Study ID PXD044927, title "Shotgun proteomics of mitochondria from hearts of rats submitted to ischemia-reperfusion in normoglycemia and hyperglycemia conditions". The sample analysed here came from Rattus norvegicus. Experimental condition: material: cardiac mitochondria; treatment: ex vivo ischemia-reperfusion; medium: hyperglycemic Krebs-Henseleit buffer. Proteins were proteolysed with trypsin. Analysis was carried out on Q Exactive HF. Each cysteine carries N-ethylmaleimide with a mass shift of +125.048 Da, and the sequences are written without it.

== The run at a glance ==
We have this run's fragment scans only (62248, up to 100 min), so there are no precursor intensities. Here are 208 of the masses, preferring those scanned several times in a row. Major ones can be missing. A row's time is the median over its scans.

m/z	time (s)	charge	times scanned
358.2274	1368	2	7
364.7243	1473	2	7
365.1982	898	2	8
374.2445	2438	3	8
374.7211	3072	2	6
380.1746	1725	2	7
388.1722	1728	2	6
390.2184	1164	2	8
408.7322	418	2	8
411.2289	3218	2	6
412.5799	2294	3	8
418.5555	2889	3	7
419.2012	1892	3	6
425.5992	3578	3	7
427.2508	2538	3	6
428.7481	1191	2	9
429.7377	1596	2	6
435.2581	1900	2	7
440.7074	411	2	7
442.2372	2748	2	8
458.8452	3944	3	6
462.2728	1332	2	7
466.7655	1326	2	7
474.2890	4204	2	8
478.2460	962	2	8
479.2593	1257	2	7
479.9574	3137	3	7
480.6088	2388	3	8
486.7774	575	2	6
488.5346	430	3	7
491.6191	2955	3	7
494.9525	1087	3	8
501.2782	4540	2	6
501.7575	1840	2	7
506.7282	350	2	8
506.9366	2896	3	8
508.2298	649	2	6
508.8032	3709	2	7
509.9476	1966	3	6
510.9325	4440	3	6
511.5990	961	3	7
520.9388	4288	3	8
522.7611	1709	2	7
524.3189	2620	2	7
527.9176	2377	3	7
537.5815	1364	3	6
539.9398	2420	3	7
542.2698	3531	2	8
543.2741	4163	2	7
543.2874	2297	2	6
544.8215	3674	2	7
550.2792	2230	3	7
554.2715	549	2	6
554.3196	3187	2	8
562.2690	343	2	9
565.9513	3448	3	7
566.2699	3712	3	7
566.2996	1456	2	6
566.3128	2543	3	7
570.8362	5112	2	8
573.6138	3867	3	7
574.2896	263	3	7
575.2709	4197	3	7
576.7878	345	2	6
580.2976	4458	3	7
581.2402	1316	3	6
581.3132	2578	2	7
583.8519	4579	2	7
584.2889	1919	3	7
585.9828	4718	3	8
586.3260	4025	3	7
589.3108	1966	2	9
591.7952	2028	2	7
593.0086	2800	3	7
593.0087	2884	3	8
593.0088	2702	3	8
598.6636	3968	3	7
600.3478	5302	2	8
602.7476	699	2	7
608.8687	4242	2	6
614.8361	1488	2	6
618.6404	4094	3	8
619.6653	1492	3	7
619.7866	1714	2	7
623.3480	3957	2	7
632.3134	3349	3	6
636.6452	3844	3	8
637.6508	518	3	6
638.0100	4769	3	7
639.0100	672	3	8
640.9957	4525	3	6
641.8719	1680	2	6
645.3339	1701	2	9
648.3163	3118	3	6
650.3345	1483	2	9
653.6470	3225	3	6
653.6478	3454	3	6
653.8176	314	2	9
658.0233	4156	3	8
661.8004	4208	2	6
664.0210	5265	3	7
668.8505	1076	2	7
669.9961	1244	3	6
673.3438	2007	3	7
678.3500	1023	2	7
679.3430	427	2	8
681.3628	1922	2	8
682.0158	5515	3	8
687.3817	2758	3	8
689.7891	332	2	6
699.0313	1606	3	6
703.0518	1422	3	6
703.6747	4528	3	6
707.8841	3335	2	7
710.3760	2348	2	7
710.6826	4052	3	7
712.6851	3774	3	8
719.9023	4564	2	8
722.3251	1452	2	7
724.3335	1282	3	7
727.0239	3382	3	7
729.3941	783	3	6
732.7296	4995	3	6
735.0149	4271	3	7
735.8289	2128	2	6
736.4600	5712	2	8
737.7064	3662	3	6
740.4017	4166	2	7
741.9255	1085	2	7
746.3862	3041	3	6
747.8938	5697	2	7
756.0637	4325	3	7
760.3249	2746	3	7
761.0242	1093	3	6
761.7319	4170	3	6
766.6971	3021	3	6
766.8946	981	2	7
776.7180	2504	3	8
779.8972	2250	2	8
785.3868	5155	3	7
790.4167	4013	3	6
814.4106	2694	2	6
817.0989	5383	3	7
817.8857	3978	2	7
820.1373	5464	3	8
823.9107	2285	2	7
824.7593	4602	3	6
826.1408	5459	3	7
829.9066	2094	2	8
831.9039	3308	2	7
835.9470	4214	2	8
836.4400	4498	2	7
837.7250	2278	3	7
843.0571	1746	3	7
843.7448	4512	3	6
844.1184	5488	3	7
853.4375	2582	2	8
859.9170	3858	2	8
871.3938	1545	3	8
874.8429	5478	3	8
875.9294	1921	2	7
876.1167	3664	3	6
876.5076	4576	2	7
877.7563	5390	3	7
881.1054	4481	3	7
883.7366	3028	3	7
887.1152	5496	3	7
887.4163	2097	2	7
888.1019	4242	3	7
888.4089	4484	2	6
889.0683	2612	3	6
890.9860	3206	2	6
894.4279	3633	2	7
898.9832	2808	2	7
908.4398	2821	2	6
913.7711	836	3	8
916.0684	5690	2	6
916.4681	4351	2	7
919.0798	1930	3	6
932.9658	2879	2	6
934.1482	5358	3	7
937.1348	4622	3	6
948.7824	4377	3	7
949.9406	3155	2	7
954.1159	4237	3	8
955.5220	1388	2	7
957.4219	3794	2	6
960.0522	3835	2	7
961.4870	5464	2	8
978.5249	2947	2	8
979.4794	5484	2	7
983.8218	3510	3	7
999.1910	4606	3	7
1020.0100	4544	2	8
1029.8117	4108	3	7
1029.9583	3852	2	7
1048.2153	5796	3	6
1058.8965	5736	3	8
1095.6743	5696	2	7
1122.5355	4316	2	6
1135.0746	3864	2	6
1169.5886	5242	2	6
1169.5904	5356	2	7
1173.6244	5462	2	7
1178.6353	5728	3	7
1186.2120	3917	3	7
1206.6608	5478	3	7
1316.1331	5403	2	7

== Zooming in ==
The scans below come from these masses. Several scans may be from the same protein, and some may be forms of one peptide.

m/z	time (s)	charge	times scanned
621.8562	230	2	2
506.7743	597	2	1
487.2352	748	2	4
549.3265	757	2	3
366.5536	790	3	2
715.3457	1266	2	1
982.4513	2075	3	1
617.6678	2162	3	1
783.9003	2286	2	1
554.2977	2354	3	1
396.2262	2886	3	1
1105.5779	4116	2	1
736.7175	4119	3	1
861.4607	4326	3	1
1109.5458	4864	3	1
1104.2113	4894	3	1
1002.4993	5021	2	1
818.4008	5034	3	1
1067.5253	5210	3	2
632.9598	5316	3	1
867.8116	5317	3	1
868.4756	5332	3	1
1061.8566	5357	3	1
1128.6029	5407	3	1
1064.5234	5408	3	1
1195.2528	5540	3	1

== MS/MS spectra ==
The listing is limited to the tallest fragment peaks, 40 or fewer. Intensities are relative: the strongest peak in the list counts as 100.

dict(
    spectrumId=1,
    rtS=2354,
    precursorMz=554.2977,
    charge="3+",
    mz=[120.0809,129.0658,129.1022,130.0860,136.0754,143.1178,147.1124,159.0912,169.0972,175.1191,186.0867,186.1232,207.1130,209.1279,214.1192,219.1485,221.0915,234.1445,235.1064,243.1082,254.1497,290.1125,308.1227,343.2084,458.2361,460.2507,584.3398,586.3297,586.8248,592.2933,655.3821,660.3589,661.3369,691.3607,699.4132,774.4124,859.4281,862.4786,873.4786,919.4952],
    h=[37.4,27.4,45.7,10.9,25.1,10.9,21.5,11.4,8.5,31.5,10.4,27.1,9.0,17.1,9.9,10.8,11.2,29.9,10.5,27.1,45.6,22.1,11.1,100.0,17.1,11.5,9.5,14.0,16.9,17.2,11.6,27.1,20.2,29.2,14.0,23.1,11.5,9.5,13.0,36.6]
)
Assignment: no confident match
Part of the spectrum fits: KADIGVAM(+15.99)GIVGSDVSK (3+), giving 147.11: y1 | 234.14: y2 | 584.34: b6 | 592.29: y6 | 655.38: b7 | 691.36: y7 | 859.43: b9

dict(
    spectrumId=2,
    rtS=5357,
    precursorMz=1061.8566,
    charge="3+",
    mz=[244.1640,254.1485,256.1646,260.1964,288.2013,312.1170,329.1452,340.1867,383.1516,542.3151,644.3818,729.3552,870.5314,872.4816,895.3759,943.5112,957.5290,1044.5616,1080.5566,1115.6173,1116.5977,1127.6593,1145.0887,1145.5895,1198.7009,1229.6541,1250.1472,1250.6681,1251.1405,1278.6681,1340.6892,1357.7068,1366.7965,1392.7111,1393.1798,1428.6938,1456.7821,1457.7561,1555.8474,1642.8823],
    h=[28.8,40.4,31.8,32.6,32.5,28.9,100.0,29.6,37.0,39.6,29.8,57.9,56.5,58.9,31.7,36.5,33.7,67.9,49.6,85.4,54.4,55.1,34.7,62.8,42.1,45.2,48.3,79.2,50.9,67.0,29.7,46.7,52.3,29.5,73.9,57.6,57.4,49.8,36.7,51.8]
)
Assignment: AQEACGPLEMDSALSVVQNLEKDLQEIK - very high, 99%
Protein: Talin 1 (Tln1, G3V852)
Peak assignments: 329.15: b3 | 1115.62: y9 | 1278.67: y23 2+ | 1145.59: y20 2+ isotope | 1456.78: y12 | 1642.88: y14 | 1080.56: y19 2+ | 1250.15: y22 2+ | 1357.71: y11 | 1229.65: y10 | 383.15: b4-NH3 | 1555.85: y13 | 1145.09: y20 2+ | 957.53: y17 2+ | 260.20: y2 | 895.38: b8 | 1340.69: y11-NH3 | 340.19: PLE internal | 1392.71: y24 2+ | 312.12: b3-NH3

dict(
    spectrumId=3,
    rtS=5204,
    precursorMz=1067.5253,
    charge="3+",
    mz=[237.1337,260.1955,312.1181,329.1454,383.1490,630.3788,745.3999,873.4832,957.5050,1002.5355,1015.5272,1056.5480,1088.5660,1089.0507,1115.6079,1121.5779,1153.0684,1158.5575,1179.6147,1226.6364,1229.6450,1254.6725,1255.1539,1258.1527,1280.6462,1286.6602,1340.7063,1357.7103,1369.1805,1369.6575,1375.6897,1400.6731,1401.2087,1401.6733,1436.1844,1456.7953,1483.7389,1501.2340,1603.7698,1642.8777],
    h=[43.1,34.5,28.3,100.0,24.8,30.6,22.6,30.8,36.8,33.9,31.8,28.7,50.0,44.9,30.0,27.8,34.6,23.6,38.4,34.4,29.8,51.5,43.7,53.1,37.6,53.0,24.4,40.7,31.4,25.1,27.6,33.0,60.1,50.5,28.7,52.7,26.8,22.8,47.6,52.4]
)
Assignment: AQEACGPLEM(+15.99)DSALSVVQNLEKDLQEIK picked at isotope +1 - high, 90%
Protein: Talin 1 (Tln1, G3V852)
Peak assignments: 329.15: b3 | 1258.15: y22 2+ | 1286.66: y23 2+ | 1456.80: y12 | 1642.88: y14 | 1088.57: y19 2+ | 1357.71: y11 | 957.51: y17 2+ | 1153.07: y20 2+ | 260.20: y2 | 1002.54: y8 | 1400.67: y24 2+ | 873.48: y7 | 630.38: y5 | 1115.61: y9 | 1229.65: y10 | 1436.18: y25 2+ | 1056.55: y19-CH4SO 2+ | 312.12: b3-NH3 | 383.15: b4-NH3 | 1340.71: y11-NH3 | 745.40: y6

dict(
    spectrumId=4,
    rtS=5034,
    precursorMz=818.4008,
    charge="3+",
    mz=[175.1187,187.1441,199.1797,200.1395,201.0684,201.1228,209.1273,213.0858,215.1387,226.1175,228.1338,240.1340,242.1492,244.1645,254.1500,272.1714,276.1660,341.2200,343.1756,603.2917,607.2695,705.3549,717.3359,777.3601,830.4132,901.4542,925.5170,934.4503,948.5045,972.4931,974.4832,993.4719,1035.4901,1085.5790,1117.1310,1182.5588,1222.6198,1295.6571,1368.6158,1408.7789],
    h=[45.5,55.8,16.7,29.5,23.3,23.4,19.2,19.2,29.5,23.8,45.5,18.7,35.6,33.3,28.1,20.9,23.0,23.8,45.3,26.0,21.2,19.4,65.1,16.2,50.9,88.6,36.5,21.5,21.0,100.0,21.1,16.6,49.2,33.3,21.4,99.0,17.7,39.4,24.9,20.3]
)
Assignment: DKAPGQLECETAIAALNSCLR - high, 90%
Protein: Talin 1 (Tln1, G3V852)
Peak assignments: 972.49: y8 | 901.45: y7 | 717.34: y5 | 830.41: y6 | 175.12: y1 | 1085.58: y9 | 603.29: y4 | 1368.62: b12 | 226.12: b2-H2O

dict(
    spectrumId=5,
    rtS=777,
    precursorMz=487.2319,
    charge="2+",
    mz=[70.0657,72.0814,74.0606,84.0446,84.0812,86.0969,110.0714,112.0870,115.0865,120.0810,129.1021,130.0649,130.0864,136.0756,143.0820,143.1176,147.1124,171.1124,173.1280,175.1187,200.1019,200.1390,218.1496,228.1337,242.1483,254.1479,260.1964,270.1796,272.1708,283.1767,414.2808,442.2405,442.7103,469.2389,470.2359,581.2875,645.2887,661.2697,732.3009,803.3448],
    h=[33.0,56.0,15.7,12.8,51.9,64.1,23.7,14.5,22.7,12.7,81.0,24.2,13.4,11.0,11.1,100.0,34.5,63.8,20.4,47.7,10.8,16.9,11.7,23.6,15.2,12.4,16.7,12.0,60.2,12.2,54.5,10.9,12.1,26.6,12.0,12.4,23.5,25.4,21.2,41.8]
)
Assignment: AVAAGNSCR - very high, 99%
Protein: Talin 1 (Tln1, G3V852)
Peak assignments: 143.12: a2 | 171.11: b2 | 72.08: Imm-V | 175.12: y1 | 803.34: y7 | 661.27: y5 | 732.30: y6 | 242.15: b3 | 112.09: Imm-R-NH3 | 200.10: AAG internal

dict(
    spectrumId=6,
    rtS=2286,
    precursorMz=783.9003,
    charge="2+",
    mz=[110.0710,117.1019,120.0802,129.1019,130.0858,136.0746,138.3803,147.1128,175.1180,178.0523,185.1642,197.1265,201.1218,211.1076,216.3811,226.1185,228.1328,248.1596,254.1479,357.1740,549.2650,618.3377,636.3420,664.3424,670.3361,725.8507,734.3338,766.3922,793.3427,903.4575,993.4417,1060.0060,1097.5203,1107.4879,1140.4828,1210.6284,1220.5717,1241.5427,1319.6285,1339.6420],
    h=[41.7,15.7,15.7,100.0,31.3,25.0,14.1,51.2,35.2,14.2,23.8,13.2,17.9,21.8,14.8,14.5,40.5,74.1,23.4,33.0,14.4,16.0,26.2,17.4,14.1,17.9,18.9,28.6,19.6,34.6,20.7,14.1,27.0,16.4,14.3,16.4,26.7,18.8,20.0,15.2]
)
Assignment: VQELGHGCSALVTK - very high, 99%
Protein: Talin 1 (Tln1, G3V852)
Peak assignments: 129.10: y1-H2O | 248.16: y2 | 147.11: y1 | 110.07: Imm-H | 228.13: b2 | 903.46: y8 | 357.17: b3 | 130.09: y1-NH3 | 1097.52: y10 | 1220.57: b11 | 636.34: a6 | 211.11: b2-NH3 | 1319.63: b12 | 725.85: y13-NH3 2+ | 201.12: VT internal | 664.34: b6 | 1210.63: y11 | 1107.49: b10 | 1339.64: y12 | 549.27: y10 2+ | 670.34: y12 2+

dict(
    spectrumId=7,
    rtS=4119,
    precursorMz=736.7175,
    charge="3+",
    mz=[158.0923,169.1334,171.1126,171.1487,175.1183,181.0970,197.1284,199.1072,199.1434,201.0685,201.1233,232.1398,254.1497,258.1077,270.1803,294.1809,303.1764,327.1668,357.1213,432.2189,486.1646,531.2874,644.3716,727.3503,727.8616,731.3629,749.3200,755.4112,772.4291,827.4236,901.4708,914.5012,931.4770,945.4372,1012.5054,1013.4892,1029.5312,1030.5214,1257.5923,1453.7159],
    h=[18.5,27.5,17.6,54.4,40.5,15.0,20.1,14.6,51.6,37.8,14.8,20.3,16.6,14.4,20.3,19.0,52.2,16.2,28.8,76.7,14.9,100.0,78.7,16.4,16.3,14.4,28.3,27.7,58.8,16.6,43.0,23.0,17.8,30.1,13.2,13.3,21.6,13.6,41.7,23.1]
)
Assignment: VVAPTISSPVCQEQLVEAGR - very high, 99%
Protein: Talin 1 (Tln1, G3V852)
Peak assignments: 531.29: y5 | 644.37: y6 | 432.22: y4 | 772.43: y7 | 171.15: a2 | 303.18: y3 | 199.14: b2 | 901.47: y8 | 1257.59: y10 | 175.12: y1 | 357.12: CQ internal | 169.13: PV-CO internal | 1453.72: y12 | 1029.53: y9 | 232.14: y2 | 270.18: b3 | 197.13: PV internal | 158.09: y1-NH3 | 171.11: VA internal | 727.35: y12 2+ | 181.10: PT-H2O internal | 486.16: CQE internal | 201.12: IS internal | 199.11: PT internal | 258.11: QE internal | 1012.51: y9-NH3

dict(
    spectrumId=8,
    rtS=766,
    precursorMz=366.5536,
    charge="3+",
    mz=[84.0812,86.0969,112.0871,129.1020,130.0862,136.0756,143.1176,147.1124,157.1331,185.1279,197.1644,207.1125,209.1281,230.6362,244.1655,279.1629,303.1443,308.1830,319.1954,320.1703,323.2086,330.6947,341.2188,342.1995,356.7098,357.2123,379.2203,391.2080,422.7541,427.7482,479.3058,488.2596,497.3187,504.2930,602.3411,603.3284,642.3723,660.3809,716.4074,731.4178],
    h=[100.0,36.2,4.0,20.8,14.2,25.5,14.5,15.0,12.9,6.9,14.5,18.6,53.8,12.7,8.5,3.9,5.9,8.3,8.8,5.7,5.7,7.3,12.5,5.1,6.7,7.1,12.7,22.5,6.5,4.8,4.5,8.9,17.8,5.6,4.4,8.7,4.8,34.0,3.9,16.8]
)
Assignment: AVLIGM(+15.99)RPPK - high, 90%
Protein: La ribonucleoprotein domain family, member 6 (Predicted) (Larp6, A6J549)
Peak assignments: 84.08: Imm-K-NH3 | 86.10: Imm-L/I | 129.10: y1-H2O | 497.32: y4 | 147.11: y1 | 143.12: a2 | 130.09: y1-NH3 | 379.22: b7 2+ | 341.22: y3 | 244.17: y2 | 323.21: y3-H2O | 427.75: b8 2+ | 479.31: y4-H2O | 112.09: Imm-R-NH3

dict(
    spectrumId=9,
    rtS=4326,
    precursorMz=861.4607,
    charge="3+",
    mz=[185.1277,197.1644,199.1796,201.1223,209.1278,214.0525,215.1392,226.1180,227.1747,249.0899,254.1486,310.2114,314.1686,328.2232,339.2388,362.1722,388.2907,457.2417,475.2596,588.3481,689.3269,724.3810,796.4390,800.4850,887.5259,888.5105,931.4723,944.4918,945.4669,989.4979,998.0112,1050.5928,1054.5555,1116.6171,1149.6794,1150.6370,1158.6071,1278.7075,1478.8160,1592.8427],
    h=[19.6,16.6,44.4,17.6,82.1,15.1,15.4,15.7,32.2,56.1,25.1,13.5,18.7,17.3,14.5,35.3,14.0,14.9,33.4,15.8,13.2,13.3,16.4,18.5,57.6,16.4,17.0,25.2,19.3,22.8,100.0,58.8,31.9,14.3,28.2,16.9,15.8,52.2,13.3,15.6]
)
Assignment: IITM(+15.99)LPSSMNSIEVYSGANGILKK - very high, 99%
Protein: 3-hydroxyisobutyrate dehydrogenase, mitochondrial (Hibadh, P29266)
Peak assignments: 998.01: y19 2+ | 1050.59: y10 | 887.53: y9 | 249.09: TM(+15.99) internal | 1278.71: y12 | 199.18: a2 | 362.17: ITM(+15.99) internal | 475.26: b4 | 227.17: b2 | 1054.56: y20 2+ | 1149.68: y11 | 989.50: y19-NH3 2+ | 800.49: y8 | 201.12: SI internal | 328.22: b3 | 588.35: b5 | 1592.84: y15 | 215.14: IT internal | 457.24: b4-H2O | 388.29: y3 | 310.21: b3-H2O | 1478.82: y14

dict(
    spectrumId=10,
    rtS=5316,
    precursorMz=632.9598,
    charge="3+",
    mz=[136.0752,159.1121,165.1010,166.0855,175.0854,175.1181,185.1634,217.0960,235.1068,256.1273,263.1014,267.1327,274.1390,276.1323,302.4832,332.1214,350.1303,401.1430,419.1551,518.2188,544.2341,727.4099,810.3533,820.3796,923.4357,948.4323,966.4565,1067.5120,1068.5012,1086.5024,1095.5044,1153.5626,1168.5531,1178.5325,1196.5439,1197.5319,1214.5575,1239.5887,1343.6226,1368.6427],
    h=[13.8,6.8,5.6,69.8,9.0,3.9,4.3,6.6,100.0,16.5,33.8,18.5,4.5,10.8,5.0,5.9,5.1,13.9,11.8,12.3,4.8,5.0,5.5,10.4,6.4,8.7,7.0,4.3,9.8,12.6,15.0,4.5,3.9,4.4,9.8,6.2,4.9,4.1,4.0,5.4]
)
Assignment: DFSSVFQYLREEETF - very high, 99%
Protein: 3-hydroxyisobutyrate dehydrogenase, mitochondrial (Hibadh, P29266)
Peak assignments: 235.11: a2 | 166.09: y1 | 263.10: b2 | 267.13: y2 | 256.13: SSV-H2O internal | 136.08: Imm-Y | 1086.50: y8 | 518.22: b5-H2O | 419.16: b4-H2O | 276.13: FQ internal | 1068.50: y8-H2O | 1196.54: y9-H2O | 923.44: y7 | 1197.53: y9-NH3 | 332.12: b3-H2O | 810.35: y6 | 350.13: b3 | 1214.56: y9 | 544.23: REEE internal | 274.14: SSV internal | 1343.62: y10-H2O

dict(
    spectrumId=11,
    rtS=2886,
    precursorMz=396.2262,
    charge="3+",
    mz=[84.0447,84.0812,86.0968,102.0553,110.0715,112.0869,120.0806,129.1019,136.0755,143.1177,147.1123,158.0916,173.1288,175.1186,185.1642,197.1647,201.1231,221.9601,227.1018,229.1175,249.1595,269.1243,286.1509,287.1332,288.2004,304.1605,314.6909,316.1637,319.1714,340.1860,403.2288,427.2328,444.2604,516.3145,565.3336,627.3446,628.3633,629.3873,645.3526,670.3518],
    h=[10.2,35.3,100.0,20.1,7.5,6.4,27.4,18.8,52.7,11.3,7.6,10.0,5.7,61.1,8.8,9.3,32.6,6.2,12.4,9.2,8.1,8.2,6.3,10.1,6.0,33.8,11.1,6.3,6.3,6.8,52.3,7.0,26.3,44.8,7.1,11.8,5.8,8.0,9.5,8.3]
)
Assignment: no reliable match

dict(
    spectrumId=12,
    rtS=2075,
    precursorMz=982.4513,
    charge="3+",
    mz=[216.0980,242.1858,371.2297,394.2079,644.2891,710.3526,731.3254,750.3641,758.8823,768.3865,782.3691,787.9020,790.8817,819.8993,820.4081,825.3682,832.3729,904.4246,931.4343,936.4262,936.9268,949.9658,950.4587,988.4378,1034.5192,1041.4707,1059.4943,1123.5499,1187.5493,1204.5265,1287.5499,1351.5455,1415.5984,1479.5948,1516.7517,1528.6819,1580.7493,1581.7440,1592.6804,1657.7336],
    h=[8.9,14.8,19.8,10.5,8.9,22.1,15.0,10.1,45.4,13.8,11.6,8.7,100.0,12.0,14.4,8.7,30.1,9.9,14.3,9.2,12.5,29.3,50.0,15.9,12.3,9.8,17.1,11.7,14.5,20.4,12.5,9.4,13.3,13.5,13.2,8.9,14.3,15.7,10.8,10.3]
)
Assignment: SGASGPENFQVGSM(+15.99)PPAQQQVTSGQM(+15.99)HR - high, 90%
Protein: Talin 1 (Tln1, G3V852)
Peak assignments: 790.88: y14 2+ | 758.88: y14-CH4SO 2+ | 832.37: y7 | 1059.49: y9 | 1581.74: y14 isotope | 731.33: y6 | 1187.55: y10 | 931.43: y8 | 1580.75: y14 | 1516.75: y14-CH4SO | 936.93: y17 2+ isotope | 1123.55: y10-CH4SO | 782.37: y14-NH3 2+ | 394.21: PPAQ internal | 904.42: y17-CH4SO 2+ | 1041.47: y9-H2O | 936.43: y17 2+ | 216.10: b3 | 644.29: y5

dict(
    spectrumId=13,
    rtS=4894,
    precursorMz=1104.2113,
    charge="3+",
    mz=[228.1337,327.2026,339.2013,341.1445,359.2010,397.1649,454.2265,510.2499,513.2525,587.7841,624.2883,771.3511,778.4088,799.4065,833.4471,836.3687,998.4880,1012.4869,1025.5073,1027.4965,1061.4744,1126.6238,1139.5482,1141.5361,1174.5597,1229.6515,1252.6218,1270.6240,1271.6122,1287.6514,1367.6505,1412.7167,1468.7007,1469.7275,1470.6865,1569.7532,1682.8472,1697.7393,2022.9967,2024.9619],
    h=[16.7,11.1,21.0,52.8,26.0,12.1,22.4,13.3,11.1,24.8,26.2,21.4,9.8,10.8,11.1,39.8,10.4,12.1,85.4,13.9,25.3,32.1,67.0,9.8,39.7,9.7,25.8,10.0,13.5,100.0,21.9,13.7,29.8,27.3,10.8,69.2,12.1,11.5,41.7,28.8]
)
Assignment: MQHLNPDPQLIPDQITTDINPECLVSPR picked at isotope +1 - high, 85%; MQHLNPDPQLIPDQ(+0.98)ITTDINPECLVSPR - very low, 10%
Protein: FERM domain containing kindlin 2 (Fermt2, A0A8I6G699)
Peak assignments, taking the likeliest candidate: 1287.65: b11 | 1025.51: y8 | 1569.75: y13 | 1139.55: y9 | 341.14: DPQ internal | 2023.00: y17 | 836.37: b7 | 1174.56: b10 | 1468.70: y12 | 624.29: b5 | 359.20: y3 | 1252.62: y10 | 1061.47: b9 | 587.78: b10 2+ | 454.23: DPQL internal | 1367.65: y11 | 339.20: PQL internal | 228.13: LN internal | 510.25: b4 | 397.16: b3 | 1682.85: y14 | 513.25: y8 2+ | 799.41: y6 | 1270.62: b11-NH3

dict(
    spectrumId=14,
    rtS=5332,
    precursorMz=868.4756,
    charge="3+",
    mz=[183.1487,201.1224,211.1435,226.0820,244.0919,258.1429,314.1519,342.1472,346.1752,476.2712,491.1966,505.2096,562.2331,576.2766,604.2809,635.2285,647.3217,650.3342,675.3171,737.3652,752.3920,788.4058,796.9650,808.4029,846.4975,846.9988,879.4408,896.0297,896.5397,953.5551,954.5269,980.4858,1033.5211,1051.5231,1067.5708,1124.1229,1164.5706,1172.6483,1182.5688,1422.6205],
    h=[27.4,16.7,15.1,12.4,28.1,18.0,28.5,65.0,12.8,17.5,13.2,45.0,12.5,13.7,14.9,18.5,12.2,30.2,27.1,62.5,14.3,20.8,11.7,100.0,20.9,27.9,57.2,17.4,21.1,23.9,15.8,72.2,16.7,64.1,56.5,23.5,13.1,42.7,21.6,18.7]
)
Assignment: SGLPLCDVVINLAGENILNPLRR picked at isotope +2 - high, 90%
Protein: Similar to HCDI protein (Predicted), isoform CRA_c (RGD1309307_predicted, A6KH62)
Peak assignments: 1067.57: y18 2+ | 1172.65: y20 2+ | 847.00: y15 2+ isotope | 953.56: y17 2+ | 1124.12: y19 2+ | 846.50: y15 2+ | 258.14: b3 | 896.03: y16 2+ | 796.97: y14 2+

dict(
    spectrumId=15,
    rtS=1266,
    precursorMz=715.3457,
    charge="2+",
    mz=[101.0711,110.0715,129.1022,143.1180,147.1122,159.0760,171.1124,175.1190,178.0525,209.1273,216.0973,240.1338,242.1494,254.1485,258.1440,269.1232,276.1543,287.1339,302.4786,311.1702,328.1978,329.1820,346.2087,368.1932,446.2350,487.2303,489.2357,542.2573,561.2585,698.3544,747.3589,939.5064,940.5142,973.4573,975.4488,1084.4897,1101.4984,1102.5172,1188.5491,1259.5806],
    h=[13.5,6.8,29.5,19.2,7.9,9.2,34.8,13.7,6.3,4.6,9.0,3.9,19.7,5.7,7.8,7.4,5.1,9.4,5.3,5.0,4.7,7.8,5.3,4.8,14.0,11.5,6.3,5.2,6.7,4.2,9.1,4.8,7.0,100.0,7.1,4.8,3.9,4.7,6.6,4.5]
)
Assignment: AVASQPESVDAAER - high, 90%
Protein: 4'-phosphopantetheine phosphatase (Pank4, Q923S8)
Peak assignments: 973.46: y9 | 171.11: b2 | 242.15: b3 | 143.12: a2 | 446.24: y4 | 175.12: y1 | 101.07: Imm-Q | 487.23: y9 2+ | 287.13: y2-NH3 | 159.08: AS internal | 747.36: y7 | 216.10: SQ internal | 258.14: VAS internal | 329.18: b4 | 561.26: y5 | 1188.55: y11 | 542.26: y10-H2O 2+ | 311.17: b4-H2O | 1084.49: y10-NH3 | 1259.58: y12 | 240.13: VAS-H2O internal | 1101.50: y10

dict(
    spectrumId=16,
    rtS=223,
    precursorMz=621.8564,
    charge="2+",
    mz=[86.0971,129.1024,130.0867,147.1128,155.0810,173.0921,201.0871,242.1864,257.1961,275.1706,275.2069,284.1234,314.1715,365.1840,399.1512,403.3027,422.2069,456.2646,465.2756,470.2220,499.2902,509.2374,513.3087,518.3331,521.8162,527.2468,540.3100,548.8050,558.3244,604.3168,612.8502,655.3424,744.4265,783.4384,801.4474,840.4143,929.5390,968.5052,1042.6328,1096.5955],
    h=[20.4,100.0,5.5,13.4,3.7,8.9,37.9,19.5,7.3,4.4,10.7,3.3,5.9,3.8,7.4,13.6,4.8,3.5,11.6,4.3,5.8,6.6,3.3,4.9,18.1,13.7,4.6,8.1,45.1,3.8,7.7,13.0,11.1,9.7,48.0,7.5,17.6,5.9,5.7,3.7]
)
Assignment: KEPDGIPFVLK - very low, 30%
Protein: Rho GTPase-activating protein 29 (Arhgap29, Q5PQJ5), if the peptide is right
Peak assignments: 129.10: y1-H2O | 86.10: Imm-L/I | 242.19: y2-H2O | 527.25: b5 | 147.11: y1 | 548.81: b10 2+ | 612.85: precursor-H2O 2+ | 509.24: b5-H2O | 130.09: y1-NH3 | 470.22: b4 | 1096.60: b10

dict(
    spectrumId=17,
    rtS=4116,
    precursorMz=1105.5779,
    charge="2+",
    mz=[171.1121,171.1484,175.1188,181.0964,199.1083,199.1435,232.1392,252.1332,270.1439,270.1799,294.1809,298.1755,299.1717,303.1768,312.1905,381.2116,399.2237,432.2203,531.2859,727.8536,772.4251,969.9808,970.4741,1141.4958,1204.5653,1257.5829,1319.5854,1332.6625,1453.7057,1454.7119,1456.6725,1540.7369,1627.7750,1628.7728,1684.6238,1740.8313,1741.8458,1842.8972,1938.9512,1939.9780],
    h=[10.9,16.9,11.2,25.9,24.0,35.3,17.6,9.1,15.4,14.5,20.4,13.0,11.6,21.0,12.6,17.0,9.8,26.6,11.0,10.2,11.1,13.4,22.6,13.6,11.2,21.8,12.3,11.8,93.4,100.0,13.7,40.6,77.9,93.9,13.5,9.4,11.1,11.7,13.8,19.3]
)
Assignment: VVAPTISSPVCQEQLVEAGR picked at isotope +2 - very high, 99%
Protein: Talin 1 (Tln1, G3V852)
Peak assignments: 1454.71: y12 isotope | 1628.77: y14 isotope | 1453.71: y12 | 1627.78: y14 | 1540.74: y13 | 199.14: b2 | 432.22: y4 | 181.10: PT-H2O internal | 199.11: PT internal | 970.47: y17 2+ isotope | 1257.58: y10 | 303.18: y3 | 294.18: PTI-H2O internal | 232.14: y2 | 171.15: a2 | 270.14: APT internal | 270.18: b3 | 1938.95: y17 | 969.98: y17 2+ | 312.19: PTI internal | 175.12: y1 | 772.43: y7 | 531.29: y5 | 171.11: VA internal | 399.22: PTIS internal | 252.13: APT-H2O internal

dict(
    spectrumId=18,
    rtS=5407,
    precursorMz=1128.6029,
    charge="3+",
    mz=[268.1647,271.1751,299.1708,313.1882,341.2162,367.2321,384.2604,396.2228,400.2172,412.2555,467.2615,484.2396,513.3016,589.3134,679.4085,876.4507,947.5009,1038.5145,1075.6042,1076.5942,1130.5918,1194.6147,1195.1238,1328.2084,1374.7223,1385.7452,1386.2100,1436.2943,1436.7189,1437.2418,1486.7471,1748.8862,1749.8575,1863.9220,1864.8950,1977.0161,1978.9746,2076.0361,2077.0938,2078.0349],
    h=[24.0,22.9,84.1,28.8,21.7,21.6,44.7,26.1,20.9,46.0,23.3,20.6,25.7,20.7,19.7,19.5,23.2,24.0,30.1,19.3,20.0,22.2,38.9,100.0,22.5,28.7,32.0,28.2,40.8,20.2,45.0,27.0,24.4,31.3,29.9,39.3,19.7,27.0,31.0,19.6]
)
Assignment: GVAALTTDPAVQAIVLDTASDALDKASSLIEEAK - high, 90%
Protein: Talin 1 (Tln1, G3V852)
Peak assignments: 1328.21: y26 2+ | 299.17: b4 | 412.26: b5 | 1486.75: y29 2+ | 384.26: a5 | 1977.02: y19 | 1195.12: y23 2+ isotope | 1863.92: y18 | 1075.60: y10 | 313.19: QAI internal | 1385.75: y27 2+ | 2076.04: y20 | 1748.89: y17 | 396.22: PAVQ internal | 513.30: b6 | 268.16: PAV internal | 467.26: PAVQA internal | 947.50: y9 | 271.18: a4 | 1374.72: y13 | 1194.61: y23 2+ | 589.31: y5 | 1130.59: y22 2+ | 876.45: y8

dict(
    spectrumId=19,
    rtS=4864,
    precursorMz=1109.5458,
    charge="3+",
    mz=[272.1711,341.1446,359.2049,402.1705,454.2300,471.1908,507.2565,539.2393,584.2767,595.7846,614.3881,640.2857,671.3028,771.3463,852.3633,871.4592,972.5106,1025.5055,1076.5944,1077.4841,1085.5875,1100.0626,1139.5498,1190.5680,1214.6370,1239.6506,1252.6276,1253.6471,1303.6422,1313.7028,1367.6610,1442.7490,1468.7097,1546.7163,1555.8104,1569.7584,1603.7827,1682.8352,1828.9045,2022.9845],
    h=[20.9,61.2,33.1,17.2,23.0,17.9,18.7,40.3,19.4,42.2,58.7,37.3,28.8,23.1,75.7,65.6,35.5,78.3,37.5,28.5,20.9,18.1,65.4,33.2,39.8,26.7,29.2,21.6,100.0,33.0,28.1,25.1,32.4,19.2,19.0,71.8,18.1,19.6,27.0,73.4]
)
Assignment: M(+15.99)QHLNPDPQLIPDQITTDINPECLVSPR picked at isotope +1 - very high, 98%
Protein: FERM domain containing kindlin 2 (Fermt2, A0A8I6G699)
Peak assignments: 1303.64: b11 | 1025.51: y8 | 852.36: b7 | 2022.98: y17 | 1569.76: y13 | 1139.55: y9 | 341.14: DPQ internal | 595.78: b10 2+ | 539.24: b9 2+ | 640.29: b5 | 1190.57: b10 | 359.20: y3 | 1468.71: y12 | 1252.63: y10 | 1077.48: b9 | 1367.66: y11 | 1239.65: b11-CH4SO | 454.23: DPQL internal | 272.17: y2 | 1682.84: y14 | 471.19: ECL internal

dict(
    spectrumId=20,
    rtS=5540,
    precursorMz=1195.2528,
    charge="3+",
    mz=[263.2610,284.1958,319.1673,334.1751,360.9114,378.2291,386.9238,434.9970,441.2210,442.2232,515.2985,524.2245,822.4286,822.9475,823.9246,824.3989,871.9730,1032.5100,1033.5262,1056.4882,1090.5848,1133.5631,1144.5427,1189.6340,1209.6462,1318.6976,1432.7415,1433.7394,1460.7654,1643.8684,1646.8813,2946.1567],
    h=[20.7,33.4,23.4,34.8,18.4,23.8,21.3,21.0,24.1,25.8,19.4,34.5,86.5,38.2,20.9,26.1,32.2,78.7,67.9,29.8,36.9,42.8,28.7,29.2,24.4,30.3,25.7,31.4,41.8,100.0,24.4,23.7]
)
Assignment: unknown

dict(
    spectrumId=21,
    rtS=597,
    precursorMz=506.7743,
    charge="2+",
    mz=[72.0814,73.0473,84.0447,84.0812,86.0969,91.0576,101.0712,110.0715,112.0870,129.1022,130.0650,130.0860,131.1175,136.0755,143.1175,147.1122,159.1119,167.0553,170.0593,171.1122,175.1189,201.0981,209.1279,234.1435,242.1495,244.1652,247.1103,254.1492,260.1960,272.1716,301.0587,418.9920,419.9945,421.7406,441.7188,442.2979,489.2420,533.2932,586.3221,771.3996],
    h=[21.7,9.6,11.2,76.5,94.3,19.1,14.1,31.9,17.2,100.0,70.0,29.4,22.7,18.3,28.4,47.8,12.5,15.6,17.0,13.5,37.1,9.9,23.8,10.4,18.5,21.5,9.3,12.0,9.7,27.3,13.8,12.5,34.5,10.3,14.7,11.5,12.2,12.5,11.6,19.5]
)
Assignment: LQTHADLSK - very high, 98%
Protein: Spectrin beta chain (LOC314251, A6HCB4)
Peak assignments: 129.10: y1-H2O | 86.10: Imm-L/I | 84.08: Imm-K-NH3 | 147.11: y1 | 110.07: Imm-H | 130.09: y1-NH3 | 771.40: y7 | 242.15: b2 | 441.72: y8-NH3 2+ | 101.07: Imm-Q | 533.29: y5 | 84.04: Imm-Q-NH3 | 234.14: y2

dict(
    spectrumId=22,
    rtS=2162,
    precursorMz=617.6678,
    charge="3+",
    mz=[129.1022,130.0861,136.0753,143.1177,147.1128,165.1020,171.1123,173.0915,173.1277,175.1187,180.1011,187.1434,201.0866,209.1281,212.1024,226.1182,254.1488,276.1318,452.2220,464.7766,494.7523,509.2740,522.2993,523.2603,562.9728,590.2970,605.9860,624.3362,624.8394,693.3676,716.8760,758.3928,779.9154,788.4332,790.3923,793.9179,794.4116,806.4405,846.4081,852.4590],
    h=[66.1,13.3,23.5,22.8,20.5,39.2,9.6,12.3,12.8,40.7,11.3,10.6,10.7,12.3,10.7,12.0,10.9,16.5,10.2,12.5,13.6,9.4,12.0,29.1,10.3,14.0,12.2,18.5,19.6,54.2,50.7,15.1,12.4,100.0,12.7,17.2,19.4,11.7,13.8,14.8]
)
Assignment: FQGGKREELIGIAYNR - high, 90%
Protein: FERM domain containing kindlin 2 (Fermt2, A0A8I6G699)
Peak assignments: 788.43: y14 2+ | 693.37: y6 | 175.12: y1 | 523.26: y4 | 136.08: Imm-Y | 276.13: b2 | 852.46: y15 2+ | 779.92: y14-NH3 2+ | 806.44: y7 | 452.22: y3

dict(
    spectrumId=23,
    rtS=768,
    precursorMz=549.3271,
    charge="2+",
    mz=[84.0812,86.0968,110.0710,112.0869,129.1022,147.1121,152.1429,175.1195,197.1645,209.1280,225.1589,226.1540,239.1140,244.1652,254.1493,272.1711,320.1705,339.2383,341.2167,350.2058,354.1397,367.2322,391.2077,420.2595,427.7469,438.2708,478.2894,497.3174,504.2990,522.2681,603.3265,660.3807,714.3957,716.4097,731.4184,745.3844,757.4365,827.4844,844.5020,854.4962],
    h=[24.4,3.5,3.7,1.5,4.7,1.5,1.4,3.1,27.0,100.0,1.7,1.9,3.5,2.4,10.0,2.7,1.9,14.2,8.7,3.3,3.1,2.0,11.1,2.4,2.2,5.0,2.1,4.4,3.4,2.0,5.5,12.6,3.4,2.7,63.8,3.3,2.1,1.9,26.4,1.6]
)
The same neutral mass as scan 8, in a different charge state and at about the same time. The peaks in common include that scan's b8 2+, y1, y2, y3 and y4.
Assignment: AVLIGM(+15.99)RPPK - high, 90%
Protein: La ribonucleoprotein domain family, member 6 (Predicted) (Larp6, A6J549)
Peak assignments: 84.08: Imm-K-NH3 | 341.22: y3 | 129.10: y1-H2O | 497.32: y4 | 86.10: Imm-L/I | 244.17: y2 | 427.75: b8 2+ | 757.44: b7 | 226.15: y2-H2O | 854.50: b8 | 112.09: Imm-R-NH3 | 147.11: y1

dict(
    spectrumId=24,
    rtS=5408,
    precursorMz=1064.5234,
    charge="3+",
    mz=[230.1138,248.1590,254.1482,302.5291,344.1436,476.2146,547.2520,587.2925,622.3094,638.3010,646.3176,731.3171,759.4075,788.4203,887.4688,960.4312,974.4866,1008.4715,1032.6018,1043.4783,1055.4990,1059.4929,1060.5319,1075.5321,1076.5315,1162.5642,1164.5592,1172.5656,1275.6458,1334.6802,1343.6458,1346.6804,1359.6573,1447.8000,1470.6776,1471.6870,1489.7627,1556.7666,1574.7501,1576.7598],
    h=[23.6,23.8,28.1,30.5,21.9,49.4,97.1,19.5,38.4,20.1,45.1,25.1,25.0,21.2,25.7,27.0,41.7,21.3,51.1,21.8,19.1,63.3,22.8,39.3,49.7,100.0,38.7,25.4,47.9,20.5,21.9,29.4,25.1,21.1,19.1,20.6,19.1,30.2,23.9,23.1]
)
Assignment: TEDSGLQTQVIAAATQCALSTSQLVACTK picked at isotope +3 - very high, 98%
Protein: Talin 1 (Tln1, G3V852)
Peak assignments: 1162.56: y10 | 547.25: y4 | 1059.49: b10 | 1076.53: y9 isotope | 476.21: y3 | 1275.65: y11 | 646.32: y5 | 974.49: y8 | 1075.53: y9 | 1556.77: y13-H2O | 1346.68: y12 | 960.43: b9 | 887.47: y7 | 1172.57: b11 | 731.32: b7 | 759.41: y6 | 1574.75: y13 | 248.16: y2 | 230.11: QT internal

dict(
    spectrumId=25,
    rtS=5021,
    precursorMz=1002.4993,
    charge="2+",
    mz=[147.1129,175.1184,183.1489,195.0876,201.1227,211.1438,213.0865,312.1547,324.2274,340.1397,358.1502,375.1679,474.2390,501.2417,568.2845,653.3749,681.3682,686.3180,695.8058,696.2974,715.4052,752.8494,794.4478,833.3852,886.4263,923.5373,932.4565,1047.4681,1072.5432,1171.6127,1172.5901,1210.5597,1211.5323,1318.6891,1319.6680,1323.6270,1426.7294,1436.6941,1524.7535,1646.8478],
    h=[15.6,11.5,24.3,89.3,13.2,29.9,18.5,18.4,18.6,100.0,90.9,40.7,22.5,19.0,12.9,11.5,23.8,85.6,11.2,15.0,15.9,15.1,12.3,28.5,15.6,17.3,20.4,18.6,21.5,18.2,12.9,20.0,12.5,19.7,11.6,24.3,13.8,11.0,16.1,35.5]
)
Assignment: HGYPLILYDVFPDVCK - very high, 99%
Protein: 3-hydroxyisobutyrate dehydrogenase, mitochondrial (Hibadh, P29266)
Peak assignments: 340.14: b3-H2O | 358.15: b3 | 195.09: b2 | 686.32: y5 | 375.17: y2 | 1646.85: y13 | 211.14: PL internal | 833.39: y6 | 1323.63: y10 | 183.15: PL-CO internal | 681.37: b6 | 474.24: y3 | 1072.54: b9 | 932.46: y7 | 1210.56: y9 | 1318.69: b11 | 1047.47: y8 | 324.23: PLI internal | 213.09: PD internal | 312.15: PDV internal | 1171.61: b10 | 715.41: PLILYD internal | 147.11: y1 | 568.28: b5 | 794.45: b7 | 653.37: a6 | 1436.69: y11

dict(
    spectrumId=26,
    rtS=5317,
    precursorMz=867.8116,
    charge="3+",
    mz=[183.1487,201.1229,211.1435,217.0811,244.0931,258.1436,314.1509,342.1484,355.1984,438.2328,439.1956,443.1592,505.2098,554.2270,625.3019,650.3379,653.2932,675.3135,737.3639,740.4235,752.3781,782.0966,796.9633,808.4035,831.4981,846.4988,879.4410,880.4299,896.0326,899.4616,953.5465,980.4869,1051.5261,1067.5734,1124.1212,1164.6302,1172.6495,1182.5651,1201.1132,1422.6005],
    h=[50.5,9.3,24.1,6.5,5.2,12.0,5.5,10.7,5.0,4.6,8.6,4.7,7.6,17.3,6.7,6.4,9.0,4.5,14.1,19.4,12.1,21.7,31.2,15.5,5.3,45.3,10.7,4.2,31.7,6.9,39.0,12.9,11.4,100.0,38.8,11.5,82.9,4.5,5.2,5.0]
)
Assignment: SGLPLCDVVINLAGENILNPLRR - high, 90%
Protein: Similar to HCDI protein (Predicted), isoform CRA_c (RGD1309307_predicted, A6KH62)
Peak assignments: 1067.57: y18 2+ | 1172.65: y20 2+ | 183.15: LP-CO internal | 846.50: y15 2+ | 953.55: y17 2+ | 1124.12: y19 2+ | 896.03: y16 2+ | 796.96: y14 2+ | 211.14: LP internal | 782.10: y20 3+ | 740.42: y13 2+ | 554.23: PLCD internal | 258.14: b3 | 342.15: LC internal | 653.29: PLCDV internal | 314.15: LC-CO internal | 244.09: EN internal | 355.20: b4 | 443.16: CDV internal

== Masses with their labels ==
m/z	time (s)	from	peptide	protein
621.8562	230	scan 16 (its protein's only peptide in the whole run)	KEPDGIPFVLK (only a guess)	Arhgap29, if the peptide is right (rests on one peptide)
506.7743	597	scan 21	LQTHADLSK	Spectrin beta chain (A6HCB4)
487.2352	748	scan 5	AVAAGNSCR	Tln1
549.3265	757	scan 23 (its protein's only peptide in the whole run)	AVLIGM(+15.99)RPPK	Larp6 (rests on one peptide)
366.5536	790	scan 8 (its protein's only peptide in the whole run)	AVLIGM(+15.99)RPPK	Larp6 (rests on one peptide)
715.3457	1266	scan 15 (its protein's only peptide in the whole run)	AVASQPESVDAAER	Pank4 (rests on one peptide)
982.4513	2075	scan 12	SGASGPENFQVGSM(+15.99)PPAQQQVTSGQM(+15.99)HR	Tln1
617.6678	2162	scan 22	FQGGKREELIGIAYNR	Fermt2
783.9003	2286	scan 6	VQELGHGCSALVTK	Tln1
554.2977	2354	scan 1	unassigned	-
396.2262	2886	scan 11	unassigned	-
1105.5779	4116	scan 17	VVAPTISSPVCQEQLVEAGR picked at isotope +2	Tln1
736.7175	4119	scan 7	VVAPTISSPVCQEQLVEAGR	Tln1
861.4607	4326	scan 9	IITM(+15.99)LPSSMNSIEVYSGANGILKK	Hibadh
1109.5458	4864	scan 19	M(+15.99)QHLNPDPQLIPDQITTDINPECLVSPR picked at isotope +1	Fermt2
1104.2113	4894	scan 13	MQHLNPDPQLIPDQITTDINPECLVSPR picked at isotope +1	Fermt2
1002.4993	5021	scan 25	HGYPLILYDVFPDVCK	Hibadh
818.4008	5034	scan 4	DKAPGQLECETAIAALNSCLR	Tln1
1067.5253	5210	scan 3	AQEACGPLEM(+15.99)DSALSVVQNLEKDLQEIK picked at isotope +1	Tln1
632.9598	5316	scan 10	DFSSVFQYLREEETF	Hibadh
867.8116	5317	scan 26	SGLPLCDVVINLAGENILNPLRR	Similar to HCDI protein (Predicted), isoform CRA_c (A6KH62)
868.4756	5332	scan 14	SGLPLCDVVINLAGENILNPLRR picked at isotope +2	Similar to HCDI protein (Predicted), isoform CRA_c (A6KH62)
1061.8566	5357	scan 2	AQEACGPLEMDSALSVVQNLEKDLQEIK	Tln1
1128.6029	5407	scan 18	GVAALTTDPAVQAIVLDTASDALDKASSLIEEAK	Tln1
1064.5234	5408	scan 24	TEDSGLQTQVIAAATQCALSTSQLVACTK picked at isotope +3	Tln1
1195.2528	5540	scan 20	unassigned	-

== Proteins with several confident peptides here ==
- Scans 2, 3, 4, 5, 6, 7, 12, 17, 18 and 24: 8 peptides of Talin 1 (Tln1, G3V852). These scans cover residues 504-531, 742-790, 1090-1117, 1186-1219, 1702-1722, 1969-1982 and 2238-2246 of its 2590 residues.
- Scans 9, 10 and 25: 3 peptides of 3-hydroxyisobutyrate dehydrogenase, mitochondrial (Hibadh, P29266). These scans cover residues 60-75, 98-121 and 321-335 of its 335 residues.
- Scans 13, 19 and 22: 2 peptides of FERM domain containing kindlin 2 (Fermt2, A0A8I6G699). These scans cover residues 745-772 and 824-839 of its 927 residues.